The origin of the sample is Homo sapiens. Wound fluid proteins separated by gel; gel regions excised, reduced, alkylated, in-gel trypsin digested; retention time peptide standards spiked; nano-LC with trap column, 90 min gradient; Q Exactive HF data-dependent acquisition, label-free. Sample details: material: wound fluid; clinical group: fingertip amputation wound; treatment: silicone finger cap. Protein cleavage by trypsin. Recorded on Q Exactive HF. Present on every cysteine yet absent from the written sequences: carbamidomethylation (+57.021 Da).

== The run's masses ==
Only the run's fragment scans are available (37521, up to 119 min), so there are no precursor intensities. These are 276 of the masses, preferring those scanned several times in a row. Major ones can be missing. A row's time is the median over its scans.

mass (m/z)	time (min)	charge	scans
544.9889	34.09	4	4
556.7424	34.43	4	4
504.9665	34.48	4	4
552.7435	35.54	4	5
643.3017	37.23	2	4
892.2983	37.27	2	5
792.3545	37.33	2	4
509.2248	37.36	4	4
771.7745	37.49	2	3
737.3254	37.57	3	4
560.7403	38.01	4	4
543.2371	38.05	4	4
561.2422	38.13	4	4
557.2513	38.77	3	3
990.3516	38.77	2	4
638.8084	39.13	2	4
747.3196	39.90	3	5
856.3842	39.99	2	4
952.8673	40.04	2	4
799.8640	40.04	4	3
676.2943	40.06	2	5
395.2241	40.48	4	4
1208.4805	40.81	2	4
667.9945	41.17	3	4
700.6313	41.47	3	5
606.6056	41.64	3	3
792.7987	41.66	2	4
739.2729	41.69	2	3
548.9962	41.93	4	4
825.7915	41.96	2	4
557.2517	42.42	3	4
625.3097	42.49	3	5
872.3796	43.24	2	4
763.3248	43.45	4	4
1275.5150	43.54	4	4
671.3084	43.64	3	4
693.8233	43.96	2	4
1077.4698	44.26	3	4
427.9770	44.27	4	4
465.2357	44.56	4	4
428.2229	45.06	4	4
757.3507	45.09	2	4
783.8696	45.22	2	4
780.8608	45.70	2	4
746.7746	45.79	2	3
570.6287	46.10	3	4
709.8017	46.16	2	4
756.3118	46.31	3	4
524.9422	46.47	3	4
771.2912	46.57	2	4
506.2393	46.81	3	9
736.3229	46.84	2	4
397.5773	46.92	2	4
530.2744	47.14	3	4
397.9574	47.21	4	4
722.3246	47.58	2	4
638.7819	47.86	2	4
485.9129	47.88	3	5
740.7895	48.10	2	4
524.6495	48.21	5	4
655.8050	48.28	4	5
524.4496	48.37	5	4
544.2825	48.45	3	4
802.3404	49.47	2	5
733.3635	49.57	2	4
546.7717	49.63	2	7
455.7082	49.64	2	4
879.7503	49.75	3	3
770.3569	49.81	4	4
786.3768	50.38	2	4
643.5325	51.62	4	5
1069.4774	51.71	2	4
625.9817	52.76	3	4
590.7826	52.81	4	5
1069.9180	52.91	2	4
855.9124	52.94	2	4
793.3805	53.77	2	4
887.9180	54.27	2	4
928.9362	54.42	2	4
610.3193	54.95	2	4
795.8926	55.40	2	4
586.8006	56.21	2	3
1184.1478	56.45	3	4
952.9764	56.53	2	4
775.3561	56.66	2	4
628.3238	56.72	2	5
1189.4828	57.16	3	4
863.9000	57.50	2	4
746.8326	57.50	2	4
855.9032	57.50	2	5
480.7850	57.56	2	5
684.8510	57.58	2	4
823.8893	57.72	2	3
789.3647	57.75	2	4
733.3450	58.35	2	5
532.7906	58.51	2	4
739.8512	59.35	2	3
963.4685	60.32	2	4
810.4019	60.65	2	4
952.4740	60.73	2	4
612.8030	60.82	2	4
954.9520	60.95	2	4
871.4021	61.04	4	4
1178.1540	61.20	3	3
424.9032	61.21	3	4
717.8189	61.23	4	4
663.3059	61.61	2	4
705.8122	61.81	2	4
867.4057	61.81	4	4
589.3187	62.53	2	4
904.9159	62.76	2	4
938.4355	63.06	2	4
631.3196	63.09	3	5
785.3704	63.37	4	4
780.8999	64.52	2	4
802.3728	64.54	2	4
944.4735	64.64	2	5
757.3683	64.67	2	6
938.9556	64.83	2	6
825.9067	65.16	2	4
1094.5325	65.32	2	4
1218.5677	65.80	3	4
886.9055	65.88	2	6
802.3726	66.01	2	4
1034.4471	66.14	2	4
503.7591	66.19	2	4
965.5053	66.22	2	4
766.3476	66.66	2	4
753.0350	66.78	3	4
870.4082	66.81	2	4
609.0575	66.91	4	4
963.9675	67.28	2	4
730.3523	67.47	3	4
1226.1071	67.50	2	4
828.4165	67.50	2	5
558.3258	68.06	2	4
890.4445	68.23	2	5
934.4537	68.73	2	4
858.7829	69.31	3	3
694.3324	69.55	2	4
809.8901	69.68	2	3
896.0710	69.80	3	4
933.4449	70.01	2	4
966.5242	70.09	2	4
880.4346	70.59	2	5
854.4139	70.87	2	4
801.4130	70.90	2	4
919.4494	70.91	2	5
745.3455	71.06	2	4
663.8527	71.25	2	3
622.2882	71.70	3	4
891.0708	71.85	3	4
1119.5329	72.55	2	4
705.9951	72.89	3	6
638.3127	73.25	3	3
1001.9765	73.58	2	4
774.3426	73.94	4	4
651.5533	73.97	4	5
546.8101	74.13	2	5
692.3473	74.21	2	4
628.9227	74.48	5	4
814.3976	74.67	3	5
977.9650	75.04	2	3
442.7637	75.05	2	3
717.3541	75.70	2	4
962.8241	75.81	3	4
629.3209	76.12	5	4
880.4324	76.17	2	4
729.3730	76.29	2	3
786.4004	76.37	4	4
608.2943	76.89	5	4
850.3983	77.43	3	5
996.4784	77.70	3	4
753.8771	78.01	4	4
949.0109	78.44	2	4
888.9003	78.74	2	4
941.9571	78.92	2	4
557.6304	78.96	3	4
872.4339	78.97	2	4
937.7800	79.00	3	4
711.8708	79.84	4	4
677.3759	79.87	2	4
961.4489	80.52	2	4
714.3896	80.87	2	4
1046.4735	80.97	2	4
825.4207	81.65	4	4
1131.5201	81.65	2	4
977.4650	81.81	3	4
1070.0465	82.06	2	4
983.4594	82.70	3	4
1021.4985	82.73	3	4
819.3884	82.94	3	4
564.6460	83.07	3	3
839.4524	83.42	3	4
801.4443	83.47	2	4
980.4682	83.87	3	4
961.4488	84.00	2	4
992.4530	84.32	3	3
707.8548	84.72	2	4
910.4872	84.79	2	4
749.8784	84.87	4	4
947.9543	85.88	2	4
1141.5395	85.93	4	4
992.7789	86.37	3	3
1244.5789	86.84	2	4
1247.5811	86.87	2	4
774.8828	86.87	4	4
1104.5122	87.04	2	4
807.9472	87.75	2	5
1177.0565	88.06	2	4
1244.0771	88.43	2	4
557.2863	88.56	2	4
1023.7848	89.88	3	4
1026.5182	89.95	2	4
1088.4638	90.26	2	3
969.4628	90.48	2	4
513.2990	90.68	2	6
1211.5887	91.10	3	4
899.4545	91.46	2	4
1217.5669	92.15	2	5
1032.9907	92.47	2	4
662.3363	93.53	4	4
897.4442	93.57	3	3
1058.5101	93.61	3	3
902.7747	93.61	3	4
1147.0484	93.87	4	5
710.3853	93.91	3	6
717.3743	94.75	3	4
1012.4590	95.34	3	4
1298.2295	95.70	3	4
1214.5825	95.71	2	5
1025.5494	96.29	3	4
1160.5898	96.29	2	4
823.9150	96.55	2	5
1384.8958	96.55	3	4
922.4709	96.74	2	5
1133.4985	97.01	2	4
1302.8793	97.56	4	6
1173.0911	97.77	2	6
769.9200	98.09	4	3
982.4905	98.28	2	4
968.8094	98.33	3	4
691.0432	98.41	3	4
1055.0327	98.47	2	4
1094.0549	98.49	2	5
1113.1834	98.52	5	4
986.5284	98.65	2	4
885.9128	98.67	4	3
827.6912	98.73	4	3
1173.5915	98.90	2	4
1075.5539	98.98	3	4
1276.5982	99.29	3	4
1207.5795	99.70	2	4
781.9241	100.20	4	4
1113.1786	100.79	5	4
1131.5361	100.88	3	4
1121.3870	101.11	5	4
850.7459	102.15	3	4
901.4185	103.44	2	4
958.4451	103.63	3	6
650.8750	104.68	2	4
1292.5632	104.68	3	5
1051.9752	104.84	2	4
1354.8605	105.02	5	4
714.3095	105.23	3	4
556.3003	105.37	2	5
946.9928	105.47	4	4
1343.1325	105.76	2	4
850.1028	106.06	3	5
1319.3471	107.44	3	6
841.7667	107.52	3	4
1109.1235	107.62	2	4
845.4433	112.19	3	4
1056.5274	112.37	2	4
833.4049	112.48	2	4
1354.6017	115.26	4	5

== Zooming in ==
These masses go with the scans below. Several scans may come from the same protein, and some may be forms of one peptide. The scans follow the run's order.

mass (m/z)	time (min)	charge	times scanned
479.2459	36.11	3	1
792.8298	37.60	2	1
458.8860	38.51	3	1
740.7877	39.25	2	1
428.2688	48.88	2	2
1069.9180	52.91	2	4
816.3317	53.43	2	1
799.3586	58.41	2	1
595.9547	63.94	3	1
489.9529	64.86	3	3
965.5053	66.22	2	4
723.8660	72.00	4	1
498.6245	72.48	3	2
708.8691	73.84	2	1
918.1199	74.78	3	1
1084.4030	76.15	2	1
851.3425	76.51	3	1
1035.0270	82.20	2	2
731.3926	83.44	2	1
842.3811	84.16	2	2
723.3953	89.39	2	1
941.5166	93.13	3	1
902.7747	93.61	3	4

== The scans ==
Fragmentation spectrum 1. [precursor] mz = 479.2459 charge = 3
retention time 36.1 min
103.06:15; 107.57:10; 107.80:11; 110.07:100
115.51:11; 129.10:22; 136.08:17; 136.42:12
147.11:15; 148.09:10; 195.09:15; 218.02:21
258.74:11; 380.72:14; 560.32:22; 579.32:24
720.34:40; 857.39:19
Matched peaks: 560.32 = y6, 720.34 = y7 +C, 857.39 = y8 +H, 195.09 = b2 +HG, 579.32 = b6, 110.07 = immonium H
Rank 1: HGATLVHCAAGVSR
Conf.: 90%
Also possible: -

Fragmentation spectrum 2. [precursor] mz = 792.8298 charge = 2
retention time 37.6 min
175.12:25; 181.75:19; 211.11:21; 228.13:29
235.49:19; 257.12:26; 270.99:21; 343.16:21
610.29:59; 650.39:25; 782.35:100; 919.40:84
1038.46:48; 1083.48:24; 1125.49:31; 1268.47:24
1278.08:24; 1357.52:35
Matched peaks: 175.12 = y1 +R, 610.29 = y5, 782.35 = y7 +GD, 919.40 = y8 +H, 1357.52 = y11 +DCY, 228.13 = b2 +VQ, 343.16 = b3 +D, 211.11 = b2-NH3
Rank 1: VQDCYHGDGQSYR
Conf.: 99%
Also possible: -

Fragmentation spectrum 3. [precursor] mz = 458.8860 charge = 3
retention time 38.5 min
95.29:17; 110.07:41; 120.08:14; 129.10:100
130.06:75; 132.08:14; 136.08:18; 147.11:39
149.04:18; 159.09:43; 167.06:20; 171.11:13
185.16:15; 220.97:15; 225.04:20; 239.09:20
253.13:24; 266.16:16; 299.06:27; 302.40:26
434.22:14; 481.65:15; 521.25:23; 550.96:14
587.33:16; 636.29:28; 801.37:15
Matched peaks: 147.11 = y1 +K, 434.22 = y4 +SAE, 521.25 = y5 +S, 636.29 = y6 +D, 266.16 = b2 +KH, 129.10 = y1-H2O, 110.07 = immonium H, 159.09 = immonium W
Rank 1: KHWWTDSSAEK
Conf.: 99%
Also possible: -

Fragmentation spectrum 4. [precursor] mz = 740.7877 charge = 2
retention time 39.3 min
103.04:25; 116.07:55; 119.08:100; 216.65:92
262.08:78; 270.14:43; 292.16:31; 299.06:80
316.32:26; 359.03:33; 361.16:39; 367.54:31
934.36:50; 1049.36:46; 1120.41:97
Matched peaks: 934.36 = y8, 1049.36 = y9 +D, 1120.41 = y10 +A, 262.08 = b2 +TC, 361.16 = b3 +V
Rank 1: TCVADESAENCD[Dehydrated]K
Conf.: 20%
Also possible: TCVADES[Dehydrated]AENCDK - 5%
Positional isomers that this scan does not fully resolve.

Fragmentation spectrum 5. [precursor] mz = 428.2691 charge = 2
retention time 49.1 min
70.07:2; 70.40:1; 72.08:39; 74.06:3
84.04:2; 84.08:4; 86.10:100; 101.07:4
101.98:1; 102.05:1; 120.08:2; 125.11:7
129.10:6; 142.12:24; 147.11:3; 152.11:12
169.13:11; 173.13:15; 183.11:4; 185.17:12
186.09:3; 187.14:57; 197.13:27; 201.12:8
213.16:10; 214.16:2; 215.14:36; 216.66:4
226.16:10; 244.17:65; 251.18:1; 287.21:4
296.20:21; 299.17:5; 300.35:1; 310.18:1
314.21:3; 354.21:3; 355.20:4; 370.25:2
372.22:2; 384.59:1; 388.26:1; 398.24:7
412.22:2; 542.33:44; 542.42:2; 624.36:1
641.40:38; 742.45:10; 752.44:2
Matched peaks: 147.11 = y1 +K, 542.33 = y5, 641.40 = y6 +V, 742.45 = y7 +T, 215.14 = b2 +LT, 314.21 = b3 +V, 129.10 = y1-H2O, 197.13 = b2-H2O, 296.20 = b3-H2O, 187.14 = a2, 173.13 = internal-TV-CO, 183.11 = internal-TV-H2O, 185.17 = internal-VL-CO, 201.12 = internal-TV, 213.16 = internal-VL, 72.08 = immonium V, 74.06 = immonium T, 84.08 = immonium K-NH3, 86.10 = immonium L/I
Rank 1: LTVS[Dehydrated]NVLK
Conf.: 85%
Also possible: -

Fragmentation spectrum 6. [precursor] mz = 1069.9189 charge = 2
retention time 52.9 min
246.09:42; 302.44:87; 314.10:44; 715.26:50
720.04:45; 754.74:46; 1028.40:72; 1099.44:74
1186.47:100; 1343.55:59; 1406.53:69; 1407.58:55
Matched peaks: 1028.40 = y9, 1099.44 = y10 +A, 1186.47 = y11 +S, 1406.53 = y13 +GY, 314.10 = b3-H2O, 715.26 = b6-H2O
Rank 1: EDSCQLGYSAGPCM[Oxidation]GM[Oxidation]TSR
Conf.: 60%
Also possible: -

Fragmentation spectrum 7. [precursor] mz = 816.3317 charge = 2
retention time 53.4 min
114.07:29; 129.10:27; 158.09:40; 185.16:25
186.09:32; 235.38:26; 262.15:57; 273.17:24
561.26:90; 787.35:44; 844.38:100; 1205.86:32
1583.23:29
Matched peaks: 262.15 = y2 +SR, 561.26 = y5 +PSD, 787.35 = y7 +PE, 844.38 = y8 +G, 186.09 = b2 +NA, 158.09 = a2
Rank 1: NAADDDWGPEPSDSR
Conf.: 90%
Also possible: -

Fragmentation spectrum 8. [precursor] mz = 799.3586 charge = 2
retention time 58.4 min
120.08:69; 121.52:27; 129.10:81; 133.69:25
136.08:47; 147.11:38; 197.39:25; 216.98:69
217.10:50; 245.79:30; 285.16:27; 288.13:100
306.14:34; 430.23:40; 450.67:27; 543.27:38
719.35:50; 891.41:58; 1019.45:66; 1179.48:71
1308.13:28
Matched peaks: 719.35 = y6, 891.41 = y8 +GD, 1019.45 = y9 +Q, 1179.48 = y10 +C, 306.14 = b3 +FSA, 543.27 = y4-H2O, 217.10 = b2-H2O, 288.13 = b3-H2O, 120.08 = immonium F
Rank 1: FSAICQGDGTW[Oxidation]SPR
Conf.: 30%
Also possible: FSAICQGDGTWSP[Oxidation]R - 5%
Positional isomers that this scan does not fully resolve.

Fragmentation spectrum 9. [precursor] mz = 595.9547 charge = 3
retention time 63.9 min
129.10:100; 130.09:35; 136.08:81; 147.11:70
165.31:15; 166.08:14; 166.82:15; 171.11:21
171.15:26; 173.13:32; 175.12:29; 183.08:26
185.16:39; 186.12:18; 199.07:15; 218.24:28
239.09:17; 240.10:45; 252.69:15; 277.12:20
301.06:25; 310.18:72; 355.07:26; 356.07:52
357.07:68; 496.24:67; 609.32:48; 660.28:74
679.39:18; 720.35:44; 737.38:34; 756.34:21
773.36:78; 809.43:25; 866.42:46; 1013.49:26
Matched peaks: 147.11 = y1 +K, 310.18 = y2 +Y, 496.24 = y4 +GE, 609.32 = y5 +L, 737.38 = y6 +Q, 866.42 = y7 +E, 1013.49 = y8 +F, 660.28 = b5, 773.36 = b6 +L, 129.10 = y1-H2O, 130.09 = y1-NH3, 720.35 = y6-NH3, 756.34 = b6-NH3, 171.11 = internal-LG, 277.12 = internal-FE, 136.08 = immonium Y
Rank 1: KQNCELFEQLGEYK
Conf.: 99%
Also possible: -

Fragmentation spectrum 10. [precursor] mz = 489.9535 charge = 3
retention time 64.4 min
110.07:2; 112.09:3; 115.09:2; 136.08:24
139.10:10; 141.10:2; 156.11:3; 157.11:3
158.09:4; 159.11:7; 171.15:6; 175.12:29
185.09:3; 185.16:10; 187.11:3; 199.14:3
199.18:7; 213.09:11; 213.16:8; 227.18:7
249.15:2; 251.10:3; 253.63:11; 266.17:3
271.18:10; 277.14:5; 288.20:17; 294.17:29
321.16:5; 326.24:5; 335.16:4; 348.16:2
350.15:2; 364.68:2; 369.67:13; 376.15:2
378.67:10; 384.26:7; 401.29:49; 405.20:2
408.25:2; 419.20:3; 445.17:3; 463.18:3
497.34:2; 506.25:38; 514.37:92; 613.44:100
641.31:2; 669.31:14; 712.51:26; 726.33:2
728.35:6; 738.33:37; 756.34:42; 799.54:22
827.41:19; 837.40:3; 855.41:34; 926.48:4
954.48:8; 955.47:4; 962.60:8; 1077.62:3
Matched peaks: 175.12 = y1 +R, 288.20 = y2 +L, 401.29 = y3 +L, 514.37 = y4 +L, 613.44 = y5 +V, 712.51 = y6 +V, 799.54 = y7 +S, 962.60 = y8 +Y, 1077.62 = y9 +D, 294.17 = b2 +RH, 506.25 = b4 +PD, 253.63 = b4 2+, 669.31 = b5 +Y, 335.16 = b5 2+, 756.34 = b6 +S, 378.67 = b6 2+, 855.41 = b7 +V, 954.48 = b8 +V, 157.11 = y1-H2O, 158.09 = y1-NH3, 271.18 = y2-NH3, 384.26 = y3-NH3, 497.34 = y4-NH3, 277.14 = b2-NH3, 187.11 = b3-H2O 2+, 738.33 = b6-H2O, 369.67 = b6-H2O 2+, 837.40 = b7-H2O, 419.20 = b7-H2O 2+, 266.17 = a2, 728.35 = a6, 827.41 = a7, 926.48 = a8, 171.15 = internal-VV-CO, 185.09 = internal-PD-CO, 185.16 = internal-VL-CO, 199.14 = internal-VV, 199.18 = internal-LL-CO, 213.09 = internal-PD, 213.16 = internal-VL, 227.18 = internal-LL, 251.10 = internal-YS, 326.24 = internal-VLL, 376.15 = internal-PDY, 463.18 = internal-PDYS, 110.07 = immonium H, 112.09 = immonium R-NH3, 136.08 = immonium Y
Rank 1: RHPDYSVVLLLR
Conf.: 99%
Also possible: -

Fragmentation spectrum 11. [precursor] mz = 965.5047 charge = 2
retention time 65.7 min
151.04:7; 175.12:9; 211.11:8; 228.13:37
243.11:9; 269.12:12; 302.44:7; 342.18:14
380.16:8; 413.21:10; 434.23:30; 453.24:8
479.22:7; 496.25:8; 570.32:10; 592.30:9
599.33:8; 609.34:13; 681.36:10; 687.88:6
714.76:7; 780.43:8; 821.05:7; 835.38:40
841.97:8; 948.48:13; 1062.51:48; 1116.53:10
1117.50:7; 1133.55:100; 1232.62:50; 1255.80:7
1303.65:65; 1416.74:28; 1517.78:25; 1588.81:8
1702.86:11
Matched peaks: 175.12 = y1 +R, 434.23 = y4 +SAT, 835.38 = y8, 948.48 = y9 +I, 1062.51 = y10 +N, 1133.55 = y11 +A, 1232.62 = y12 +V, 1303.65 = y13 +A, 1416.74 = y14 +L, 1517.78 = y15 +T, 1588.81 = y16 +A, 1702.86 = y17 +N, 228.13 = b2 +VQ, 342.18 = b3 +N, 413.21 = b4 +A, 1116.53 = y11-NH3, 211.11 = b2-NH3, 496.25 = b5-H2O, 609.34 = b6-H2O, 681.36 = b7-NH3, 780.43 = b8-NH3, 243.11 = internal-QN
Rank 1: VQNATLAVANITNADSATR
Conf.: 99%
Also possible: -

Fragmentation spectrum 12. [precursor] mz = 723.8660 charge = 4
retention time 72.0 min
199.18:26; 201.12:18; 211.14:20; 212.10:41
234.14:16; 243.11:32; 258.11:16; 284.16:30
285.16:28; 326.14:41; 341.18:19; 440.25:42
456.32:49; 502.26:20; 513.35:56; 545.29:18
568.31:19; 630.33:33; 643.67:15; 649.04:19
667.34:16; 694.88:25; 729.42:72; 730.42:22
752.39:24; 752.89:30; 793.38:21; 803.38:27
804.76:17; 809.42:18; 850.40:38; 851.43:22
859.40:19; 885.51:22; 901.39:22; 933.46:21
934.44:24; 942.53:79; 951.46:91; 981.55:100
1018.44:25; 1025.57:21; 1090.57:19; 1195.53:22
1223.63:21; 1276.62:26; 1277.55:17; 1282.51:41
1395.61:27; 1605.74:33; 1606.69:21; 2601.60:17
Matched peaks: 513.35 = y4, 729.42 = y6 +SE, 885.51 = y8 +GV, 942.53 = y9 +G, 545.29 = y10 2+ +M[Oxidation], 694.88 = y12 2+ +IW, 752.39 = y13 2+ +D, 502.26 = b4, 630.33 = b5 +Q, 793.38 = b6 +Y, 850.40 = b7 +G, 951.46 = b8 +T, 1276.62 = b11 +PNN, 933.46 = b8-H2O, 934.44 = b8-NH3, 326.14 = internal-PNN, 667.34 = internal-PNNIDI, 752.89 = y13 2+ isotope
Rank 1: KLMEQYGTPNNIDIWM[Oxidation]GGVSEPLKR
Conf.: 99%
Also possible: -

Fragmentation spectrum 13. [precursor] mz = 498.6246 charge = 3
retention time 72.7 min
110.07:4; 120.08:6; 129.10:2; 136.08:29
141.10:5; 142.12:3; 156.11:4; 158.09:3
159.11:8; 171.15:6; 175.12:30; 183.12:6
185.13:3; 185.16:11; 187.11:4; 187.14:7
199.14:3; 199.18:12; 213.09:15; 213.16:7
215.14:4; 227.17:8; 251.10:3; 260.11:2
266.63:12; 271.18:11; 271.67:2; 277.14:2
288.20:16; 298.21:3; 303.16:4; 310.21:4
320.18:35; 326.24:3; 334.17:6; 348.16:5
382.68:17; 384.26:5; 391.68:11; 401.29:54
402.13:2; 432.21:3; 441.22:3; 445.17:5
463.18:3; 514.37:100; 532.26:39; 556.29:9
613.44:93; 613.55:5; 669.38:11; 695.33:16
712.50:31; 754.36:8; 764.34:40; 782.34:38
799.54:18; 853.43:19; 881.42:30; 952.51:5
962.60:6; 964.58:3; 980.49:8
Against scan 10, the neutral mass is about 26.01 Da heavier. Recurring here: that scan's y1, y2, y3, y4, y5, y6, y7 and y8. Moved by the same mass, divided by the ion's charge: that scan's b2 to 320.18, b4 to 532.26, b4 2+ to 266.63, b5 to 695.33, b5 2+ to 348.16.
Matched peaks: 175.12 = y1 +R, 288.20 = y2 +L, 401.29 = y3 +L, 514.37 = y4 +L, 613.44 = y5 +V, 712.50 = y6 +V, 799.54 = y7 +S, 962.60 = y8 +Y, 183.12 = b1 +[Delta:H(2)C(2)]-R, 320.18 = b2 +H, 532.26 = b4 +PD, 266.63 = b4 2+, 695.33 = b5 +Y, 348.16 = b5 2+, 391.68 = b6 2+ +S, 881.42 = b7 +V, 441.22 = b7 2+, 980.49 = b8 +V, 158.09 = y1-NH3, 271.18 = y2-NH3, 384.26 = y3-NH3, 303.16 = b2-NH3, 764.34 = b6-H2O, 382.68 = b6-H2O 2+, 432.21 = b7-H2O 2+, 853.43 = a7, 159.11 = internal-SV-CO, 171.15 = internal-VV-CO, 185.16 = internal-VL-CO, 187.11 = internal-SV, 199.14 = internal-VV, 199.18 = internal-LL-CO, 213.09 = internal-PD, 213.16 = internal-VL, 227.17 = internal-LL, 251.10 = internal-YS, 326.24 = internal-VLL, 110.07 = immonium H, 136.08 = immonium Y
Rank 1: [Delta:H(2)C(2)]-RHPDYSVVLLLR
Conf.: 90%
Also possible: -

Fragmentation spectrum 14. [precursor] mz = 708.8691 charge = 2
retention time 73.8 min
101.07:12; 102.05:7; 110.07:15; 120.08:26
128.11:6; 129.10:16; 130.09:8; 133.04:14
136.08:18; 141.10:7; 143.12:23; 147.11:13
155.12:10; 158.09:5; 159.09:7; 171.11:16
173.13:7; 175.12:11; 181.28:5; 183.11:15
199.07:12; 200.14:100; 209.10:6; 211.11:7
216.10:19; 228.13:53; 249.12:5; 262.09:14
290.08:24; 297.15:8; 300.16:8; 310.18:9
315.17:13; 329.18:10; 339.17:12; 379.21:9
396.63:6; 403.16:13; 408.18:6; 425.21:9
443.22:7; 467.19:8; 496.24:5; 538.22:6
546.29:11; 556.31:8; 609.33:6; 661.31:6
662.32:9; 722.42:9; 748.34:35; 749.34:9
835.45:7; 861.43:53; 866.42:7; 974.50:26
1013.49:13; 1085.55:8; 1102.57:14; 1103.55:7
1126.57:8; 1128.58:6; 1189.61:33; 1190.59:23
Matched peaks: 546.29 = y4, 661.31 = y5 +D, 748.34 = y6 +S, 861.43 = y7 +L, 974.50 = y8 +I, 1102.57 = y9 +Q, 1189.61 = y10 +S, 228.13 = b2 +NL, 315.17 = b3 +S, 443.22 = b4 +Q, 556.31 = b5 +I, 1085.55 = y9-NH3, 211.11 = b2-NH3, 297.15 = b3-H2O, 425.21 = b4-H2O, 200.14 = a2, 216.10 = internal-SQ, 329.18 = internal-LSQ, 101.07 = immonium Q, 102.05 = immonium E
Rank 1: NLSQILSDREEI
Conf.: 99%
Also possible: -

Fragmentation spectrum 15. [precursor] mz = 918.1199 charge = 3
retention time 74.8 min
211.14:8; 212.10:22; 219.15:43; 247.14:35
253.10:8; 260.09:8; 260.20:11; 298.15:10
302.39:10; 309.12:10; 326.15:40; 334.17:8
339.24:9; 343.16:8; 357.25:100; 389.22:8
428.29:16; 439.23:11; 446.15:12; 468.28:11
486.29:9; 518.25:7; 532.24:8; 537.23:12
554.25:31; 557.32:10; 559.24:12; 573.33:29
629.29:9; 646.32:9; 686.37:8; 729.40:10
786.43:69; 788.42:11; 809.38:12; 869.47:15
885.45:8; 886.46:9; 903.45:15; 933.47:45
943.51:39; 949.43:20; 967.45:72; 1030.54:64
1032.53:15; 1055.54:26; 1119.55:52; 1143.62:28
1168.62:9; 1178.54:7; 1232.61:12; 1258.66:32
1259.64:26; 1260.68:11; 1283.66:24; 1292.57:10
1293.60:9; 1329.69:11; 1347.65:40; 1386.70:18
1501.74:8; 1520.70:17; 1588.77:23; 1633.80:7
Matched peaks: 260.20 = y2 +LK, 357.25 = y3 +P, 486.29 = y4 +E, 573.33 = y5 +S, 729.40 = y7 +GV, 786.43 = y8 +G, 933.47 = y9 +M[Oxidation], 1119.55 = y10 +W, 1232.61 = y11 +I, 1347.65 = y12 +D, 389.22 = b3 +KLM[Oxidation], 518.25 = b4 +E, 646.32 = b5 +Q, 809.38 = b6 +Y, 967.45 = b8 +GT, 1178.54 = b10 +PN, 1292.57 = b11 +N, 1520.70 = b13 +ID, 1633.80 = b14 +I, 339.24 = y3-H2O, 468.28 = y4-H2O, 869.47 = y9-CH4SO, 1283.66 = y12-CH4SO, 629.29 = b5-NH3, 949.43 = b8-H2O, 211.14 = internal-PL, 212.10 = internal-PN, 326.15 = internal-PNN, 343.16 = internal-NID, 439.23 = internal-PNNI, 554.25 = internal-PNNID
Rank 1: KLM[Oxidation]EQYGTPNNIDIWM[Oxidation]GGVSEPLK
Conf.: 99%
Also possible: -

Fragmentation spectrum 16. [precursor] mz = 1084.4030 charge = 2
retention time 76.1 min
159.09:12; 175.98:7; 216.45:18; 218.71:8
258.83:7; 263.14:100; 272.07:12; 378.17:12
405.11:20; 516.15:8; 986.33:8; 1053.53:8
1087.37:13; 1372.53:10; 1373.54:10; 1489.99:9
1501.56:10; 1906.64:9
Matched peaks: 263.14 = y2 +PF, 378.17 = y3 +D, 986.33 = b8, 1087.37 = b9 +T, 1372.53 = b11 +WV, 1501.56 = b12 +E, 405.11 = internal-CED, 159.09 = immonium W, 1373.54 = b11 isotope
Rank 1: NTCNHDEDTWVECEDPF
Conf.: 90%
Also possible: -

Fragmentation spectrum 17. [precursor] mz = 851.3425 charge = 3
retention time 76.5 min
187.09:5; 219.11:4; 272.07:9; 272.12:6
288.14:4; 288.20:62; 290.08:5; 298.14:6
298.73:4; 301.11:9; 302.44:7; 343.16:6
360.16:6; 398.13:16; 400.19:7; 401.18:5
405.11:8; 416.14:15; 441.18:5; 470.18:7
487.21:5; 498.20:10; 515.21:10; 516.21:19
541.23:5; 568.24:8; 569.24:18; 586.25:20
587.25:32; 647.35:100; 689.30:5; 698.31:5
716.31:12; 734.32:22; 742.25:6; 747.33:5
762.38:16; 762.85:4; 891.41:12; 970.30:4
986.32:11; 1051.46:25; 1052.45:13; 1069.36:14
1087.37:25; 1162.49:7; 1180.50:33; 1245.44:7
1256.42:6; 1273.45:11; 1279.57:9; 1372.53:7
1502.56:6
Compared with scan 16, this peptide measures about 384.21 Da heavier. Recurring here: that scan's b8, b9 and b11. Moved by the same mass: scan 16's y2 to 647.35 (y5 here), y3 to 762.38 (y6 here).
Matched peaks: 288.20 = y2 +LR, 647.35 = y5 +PFD, 762.38 = y6 +D, 891.41 = y7 +E, 1051.46 = y8 +C, 1180.50 = y9 +E, 1279.57 = y10 +V, 742.25 = b6, 986.32 = b8 +ED, 1087.37 = b9 +T, 1273.45 = b10 +W, 1372.53 = b11 +V, 1162.49 = y9-H2O, 1069.36 = b9-H2O, 1256.42 = b10-NH3, 272.07 = internal-EC-H2O, 288.14 = internal-TW, 290.08 = internal-EC, 360.16 = internal-DPF, 405.11 = internal-CED
Rank 1: NTCNHDEDTWVECEDPFDLR
Conf.: 99%
Also possible: -

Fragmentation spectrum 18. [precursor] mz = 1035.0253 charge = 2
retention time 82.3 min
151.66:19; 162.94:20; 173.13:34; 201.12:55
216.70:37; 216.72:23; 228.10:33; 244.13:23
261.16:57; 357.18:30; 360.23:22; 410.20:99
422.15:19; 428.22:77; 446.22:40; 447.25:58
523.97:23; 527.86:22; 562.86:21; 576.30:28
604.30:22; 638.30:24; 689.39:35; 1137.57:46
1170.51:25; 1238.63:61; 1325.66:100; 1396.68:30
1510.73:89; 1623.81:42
Matched peaks: 261.16 = y2 +NK, 360.23 = y3 +V, 447.25 = y4 +S, 576.30 = y5 +E, 689.39 = y6 +L, 1137.57 = y10, 1238.63 = y11 +T, 1325.66 = y12 +S, 1396.68 = y13 +A, 1510.73 = y14 +N, 1623.81 = y15 +I, 201.12 = b2 +SL, 446.22 = b5 +SSA, 244.13 = y2-NH3, 357.18 = b4-H2O, 428.22 = b5-H2O, 173.13 = a2
Rank 1: SLSSAINASTGN[Deamidated]YLLESVNK
Conf.: 90%
Also possible: -

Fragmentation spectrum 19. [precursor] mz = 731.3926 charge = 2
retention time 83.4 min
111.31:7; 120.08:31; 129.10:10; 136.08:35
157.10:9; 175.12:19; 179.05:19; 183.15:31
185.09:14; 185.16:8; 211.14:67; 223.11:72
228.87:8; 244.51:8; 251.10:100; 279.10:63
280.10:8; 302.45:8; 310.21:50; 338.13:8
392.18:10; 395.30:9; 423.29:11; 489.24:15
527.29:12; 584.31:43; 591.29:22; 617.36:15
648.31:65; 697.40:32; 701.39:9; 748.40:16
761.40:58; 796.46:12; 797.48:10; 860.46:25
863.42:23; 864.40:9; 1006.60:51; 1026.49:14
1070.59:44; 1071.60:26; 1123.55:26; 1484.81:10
Matched peaks: 175.12 = y1 +R, 591.29 = y5, 648.31 = y6 +G, 761.40 = y7 +L, 860.46 = y8 +V, 1070.59 = y10 +PL, 279.10 = b2 +DY, 392.18 = b3 +L, 489.24 = b4 +P, 701.39 = b6 +LV, 697.40 = y7-CH4SO, 1006.60 = y10-CH4SO, 527.29 = y10-NH3 2+, 584.31 = b5-H2O, 796.46 = b7-H2O, 251.10 = a2, 183.15 = internal-LP-CO, 211.14 = internal-LP, 310.21 = internal-PLV, 423.29 = internal-LPLV, 136.08 = immonium Y
Rank 1: DYLPLVLGPTAM[Oxidation]R
Conf.: 99%
Also possible: -
Another precursor seems to contribute: SYSPYDMLESIR [z=2] - 617.36 = y5, 748.40 = y6, 863.42 = y7, 1026.49 = y8, 1123.55 = y9

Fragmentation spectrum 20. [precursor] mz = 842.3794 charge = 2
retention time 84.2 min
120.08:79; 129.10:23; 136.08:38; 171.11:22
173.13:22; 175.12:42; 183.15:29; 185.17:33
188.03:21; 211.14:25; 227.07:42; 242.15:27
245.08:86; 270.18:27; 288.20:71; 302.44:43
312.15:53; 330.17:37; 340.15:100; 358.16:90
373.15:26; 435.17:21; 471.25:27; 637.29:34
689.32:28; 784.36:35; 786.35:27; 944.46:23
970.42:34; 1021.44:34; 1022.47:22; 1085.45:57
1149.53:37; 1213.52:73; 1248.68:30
Matched peaks: 175.12 = y1 +R, 288.20 = y2 +L, 637.29 = y5 +SM[Oxidation]D, 784.36 = y6 +F, 970.42 = y8 +GE, 1085.45 = y9 +D, 1213.52 = y10 +Q, 245.08 = b2 +[Acetyl]-DS, 358.16 = b3 +L, 471.25 = b4 +L, 227.07 = b2-H2O, 340.15 = b3-H2O, 330.17 = a3, 242.15 = internal-LQ, 120.08 = immonium F
Rank 1: [Acetyl]-DSLLQDGEFSM[Oxidation]DLR
Conf.: 90%
Also possible: -

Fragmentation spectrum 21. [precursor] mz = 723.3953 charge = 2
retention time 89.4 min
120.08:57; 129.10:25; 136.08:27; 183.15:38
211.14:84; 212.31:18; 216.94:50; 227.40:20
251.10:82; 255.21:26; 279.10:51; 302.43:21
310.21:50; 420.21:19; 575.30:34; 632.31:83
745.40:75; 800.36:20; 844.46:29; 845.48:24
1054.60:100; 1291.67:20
Relative to scan 19, this peptide measures about 15.99 Da lighter. Shared peaks include that scan's b2. Moved by the same mass: that scan's y5 to 575.30, y6 to 632.31, y7 to 745.40, y8 to 844.46, y10 to 1054.60.
Matched peaks: 575.30 = y5, 632.31 = y6 +G, 745.40 = y7 +L, 844.46 = y8 +V, 1054.60 = y10 +PL, 279.10 = b2 +DY, 251.10 = a2, 183.15 = internal-LP-CO, 211.14 = internal-LP, 310.21 = internal-PLV, 136.08 = immonium Y
Rank 1: DYLPLVLGPTAMR
Conf.: 99%
Also possible: -

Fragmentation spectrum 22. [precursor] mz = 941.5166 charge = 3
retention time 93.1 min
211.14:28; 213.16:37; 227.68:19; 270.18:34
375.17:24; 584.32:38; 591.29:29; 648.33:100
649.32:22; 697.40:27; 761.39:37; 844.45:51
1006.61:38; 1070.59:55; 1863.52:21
Compared with scan 19, this peptide measures about 1360.76 Da heavier. Recurring here: scan 19's y5, y7 and y10.
Matched peaks: 591.29 = y5, 761.39 = y7 +LG, 1070.59 = y10 +PLV, 213.16 = b2 +IV, 270.18 = b3 +G, 584.32 = y6-CH4SO, 697.40 = y7-CH4SO, 375.17 = internal-M[Oxidation]VQ
Rank 1: IVGAM[Oxidation]VQIITYRDYLPLVLGPTAM[Oxidation]R
Conf.: 60%
Also possible: -

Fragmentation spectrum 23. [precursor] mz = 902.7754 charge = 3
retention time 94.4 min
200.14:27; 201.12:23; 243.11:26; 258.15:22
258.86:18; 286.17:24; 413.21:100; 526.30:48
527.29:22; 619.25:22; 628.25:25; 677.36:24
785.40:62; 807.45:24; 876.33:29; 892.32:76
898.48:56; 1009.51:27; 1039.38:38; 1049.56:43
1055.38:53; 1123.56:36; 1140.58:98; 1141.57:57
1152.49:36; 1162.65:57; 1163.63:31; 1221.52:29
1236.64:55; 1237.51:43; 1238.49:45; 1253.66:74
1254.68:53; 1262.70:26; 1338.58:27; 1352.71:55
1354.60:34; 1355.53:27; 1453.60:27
Matched peaks: 413.21 = y3 +HEK, 526.30 = y4 +L, 785.40 = y6 +CV, 898.48 = y7 +L, 1140.58 = y9 +NQ, 1253.66 = y10 +L, 1352.71 = y11 +V, 892.32 = b7, 1055.38 = b8 +Y, 628.25 = b10 2+ +LS, 1354.60 = b11 +V, 258.15 = y2-H2O, 1009.51 = y8-NH3, 1123.56 = y9-NH3, 1236.64 = y10-NH3, 1237.51 = b10-H2O, 1238.49 = b10-NH3, 619.25 = b10-H2O 2+, 201.12 = internal-LS, 243.11 = internal-NQ, 286.17 = internal-SVV
Rank 1: RM[Oxidation]P[Oxidation]CAEDYLSVVLNQLCVLHEK
Conf.: 35%
Also possible: -

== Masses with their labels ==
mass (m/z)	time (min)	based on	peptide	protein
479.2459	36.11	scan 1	HGATLVHCAAGVSR	DUSP14
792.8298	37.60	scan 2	VQDCYHGDGQSYR	PLG (or a close relative)
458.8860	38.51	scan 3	KHWWTDSSAEK	COL3A1
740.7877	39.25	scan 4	TCVADESAENCD[Dehydrated]K (only a guess)	ALB, if the peptide is right
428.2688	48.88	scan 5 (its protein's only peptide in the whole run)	LTVS[Dehydrated]NVLK	TFRC (rests on one peptide)
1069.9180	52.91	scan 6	EDSCQLGYSAGPCM[Oxidation]GM[Oxidation]TSR (uncertain)	AMBP, if the peptide is right
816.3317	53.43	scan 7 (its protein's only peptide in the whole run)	NAADDDWGPEPSDSR	TGM1 (rests on one peptide)
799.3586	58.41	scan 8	FSAICQGDGTW[Oxidation]SPR (only a guess)	C4BPA, if the peptide is right
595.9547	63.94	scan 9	KQNCELFEQLGEYK	ALB
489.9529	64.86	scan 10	RHPDYSVVLLLR	ALB
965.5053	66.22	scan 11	VQNATLAVANITNADSATR	STOM
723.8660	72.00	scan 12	KLMEQYGTPNNIDIWM[Oxidation]GGVSEPLKR	MPO
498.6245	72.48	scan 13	[Delta:H(2)C(2)]-RHPDYSVVLLLR	ALB
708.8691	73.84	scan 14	NLSQILSDREEI	STOM
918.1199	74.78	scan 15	KLM[Oxidation]EQYGTPNNIDIWM[Oxidation]GGVSEPLK	MPO
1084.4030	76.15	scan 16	NTCNHDEDTWVECEDPF	CD5L
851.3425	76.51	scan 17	NTCNHDEDTWVECEDPFDLR	CD5L
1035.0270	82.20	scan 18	SLSSAINASTGN[Deamidated]YLLESVNK	SERPINB2
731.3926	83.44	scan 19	DYLPLVLGPTAM[Oxidation]R	MPO
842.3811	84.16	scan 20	[Acetyl]-DSLLQDGEFSM[Oxidation]DLR	PFN1
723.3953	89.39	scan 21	DYLPLVLGPTAMR	MPO
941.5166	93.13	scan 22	IVGAM[Oxidation]VQIITYRDYLPLVLGPTAM[Oxidation]R (uncertain)	MPO, if the peptide is right
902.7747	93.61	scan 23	RM[Oxidation]P[Oxidation]CAEDYLSVVLNQLCVLHEK (only a guess)	ALB, if the peptide is right

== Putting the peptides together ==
- Scans 9, 10 and 13: 2 peptides of Albumin (ALB, P02768). These scans cover residues 361-372 and 413-426 of its 609 residues. Scans 4 and 23 may belong here too.
- Scans 11 and 14: 2 peptides of Stomatin (STOM, P27105). These scans cover residues 126-144 and 159-170 of its 288 residues.
- Scans 12, 15, 19 and 21: 3 peptides of Myeloperoxidase (MPO, P05164). These scans cover residues 461-473 and 629-653 of its 745 residues. Scan 22 may belong here too.
- Scans 16 and 17: 2 peptides of CD5 antigen-like (CD5L, O43866). These scans cover residues 226-245 of its 347 residues.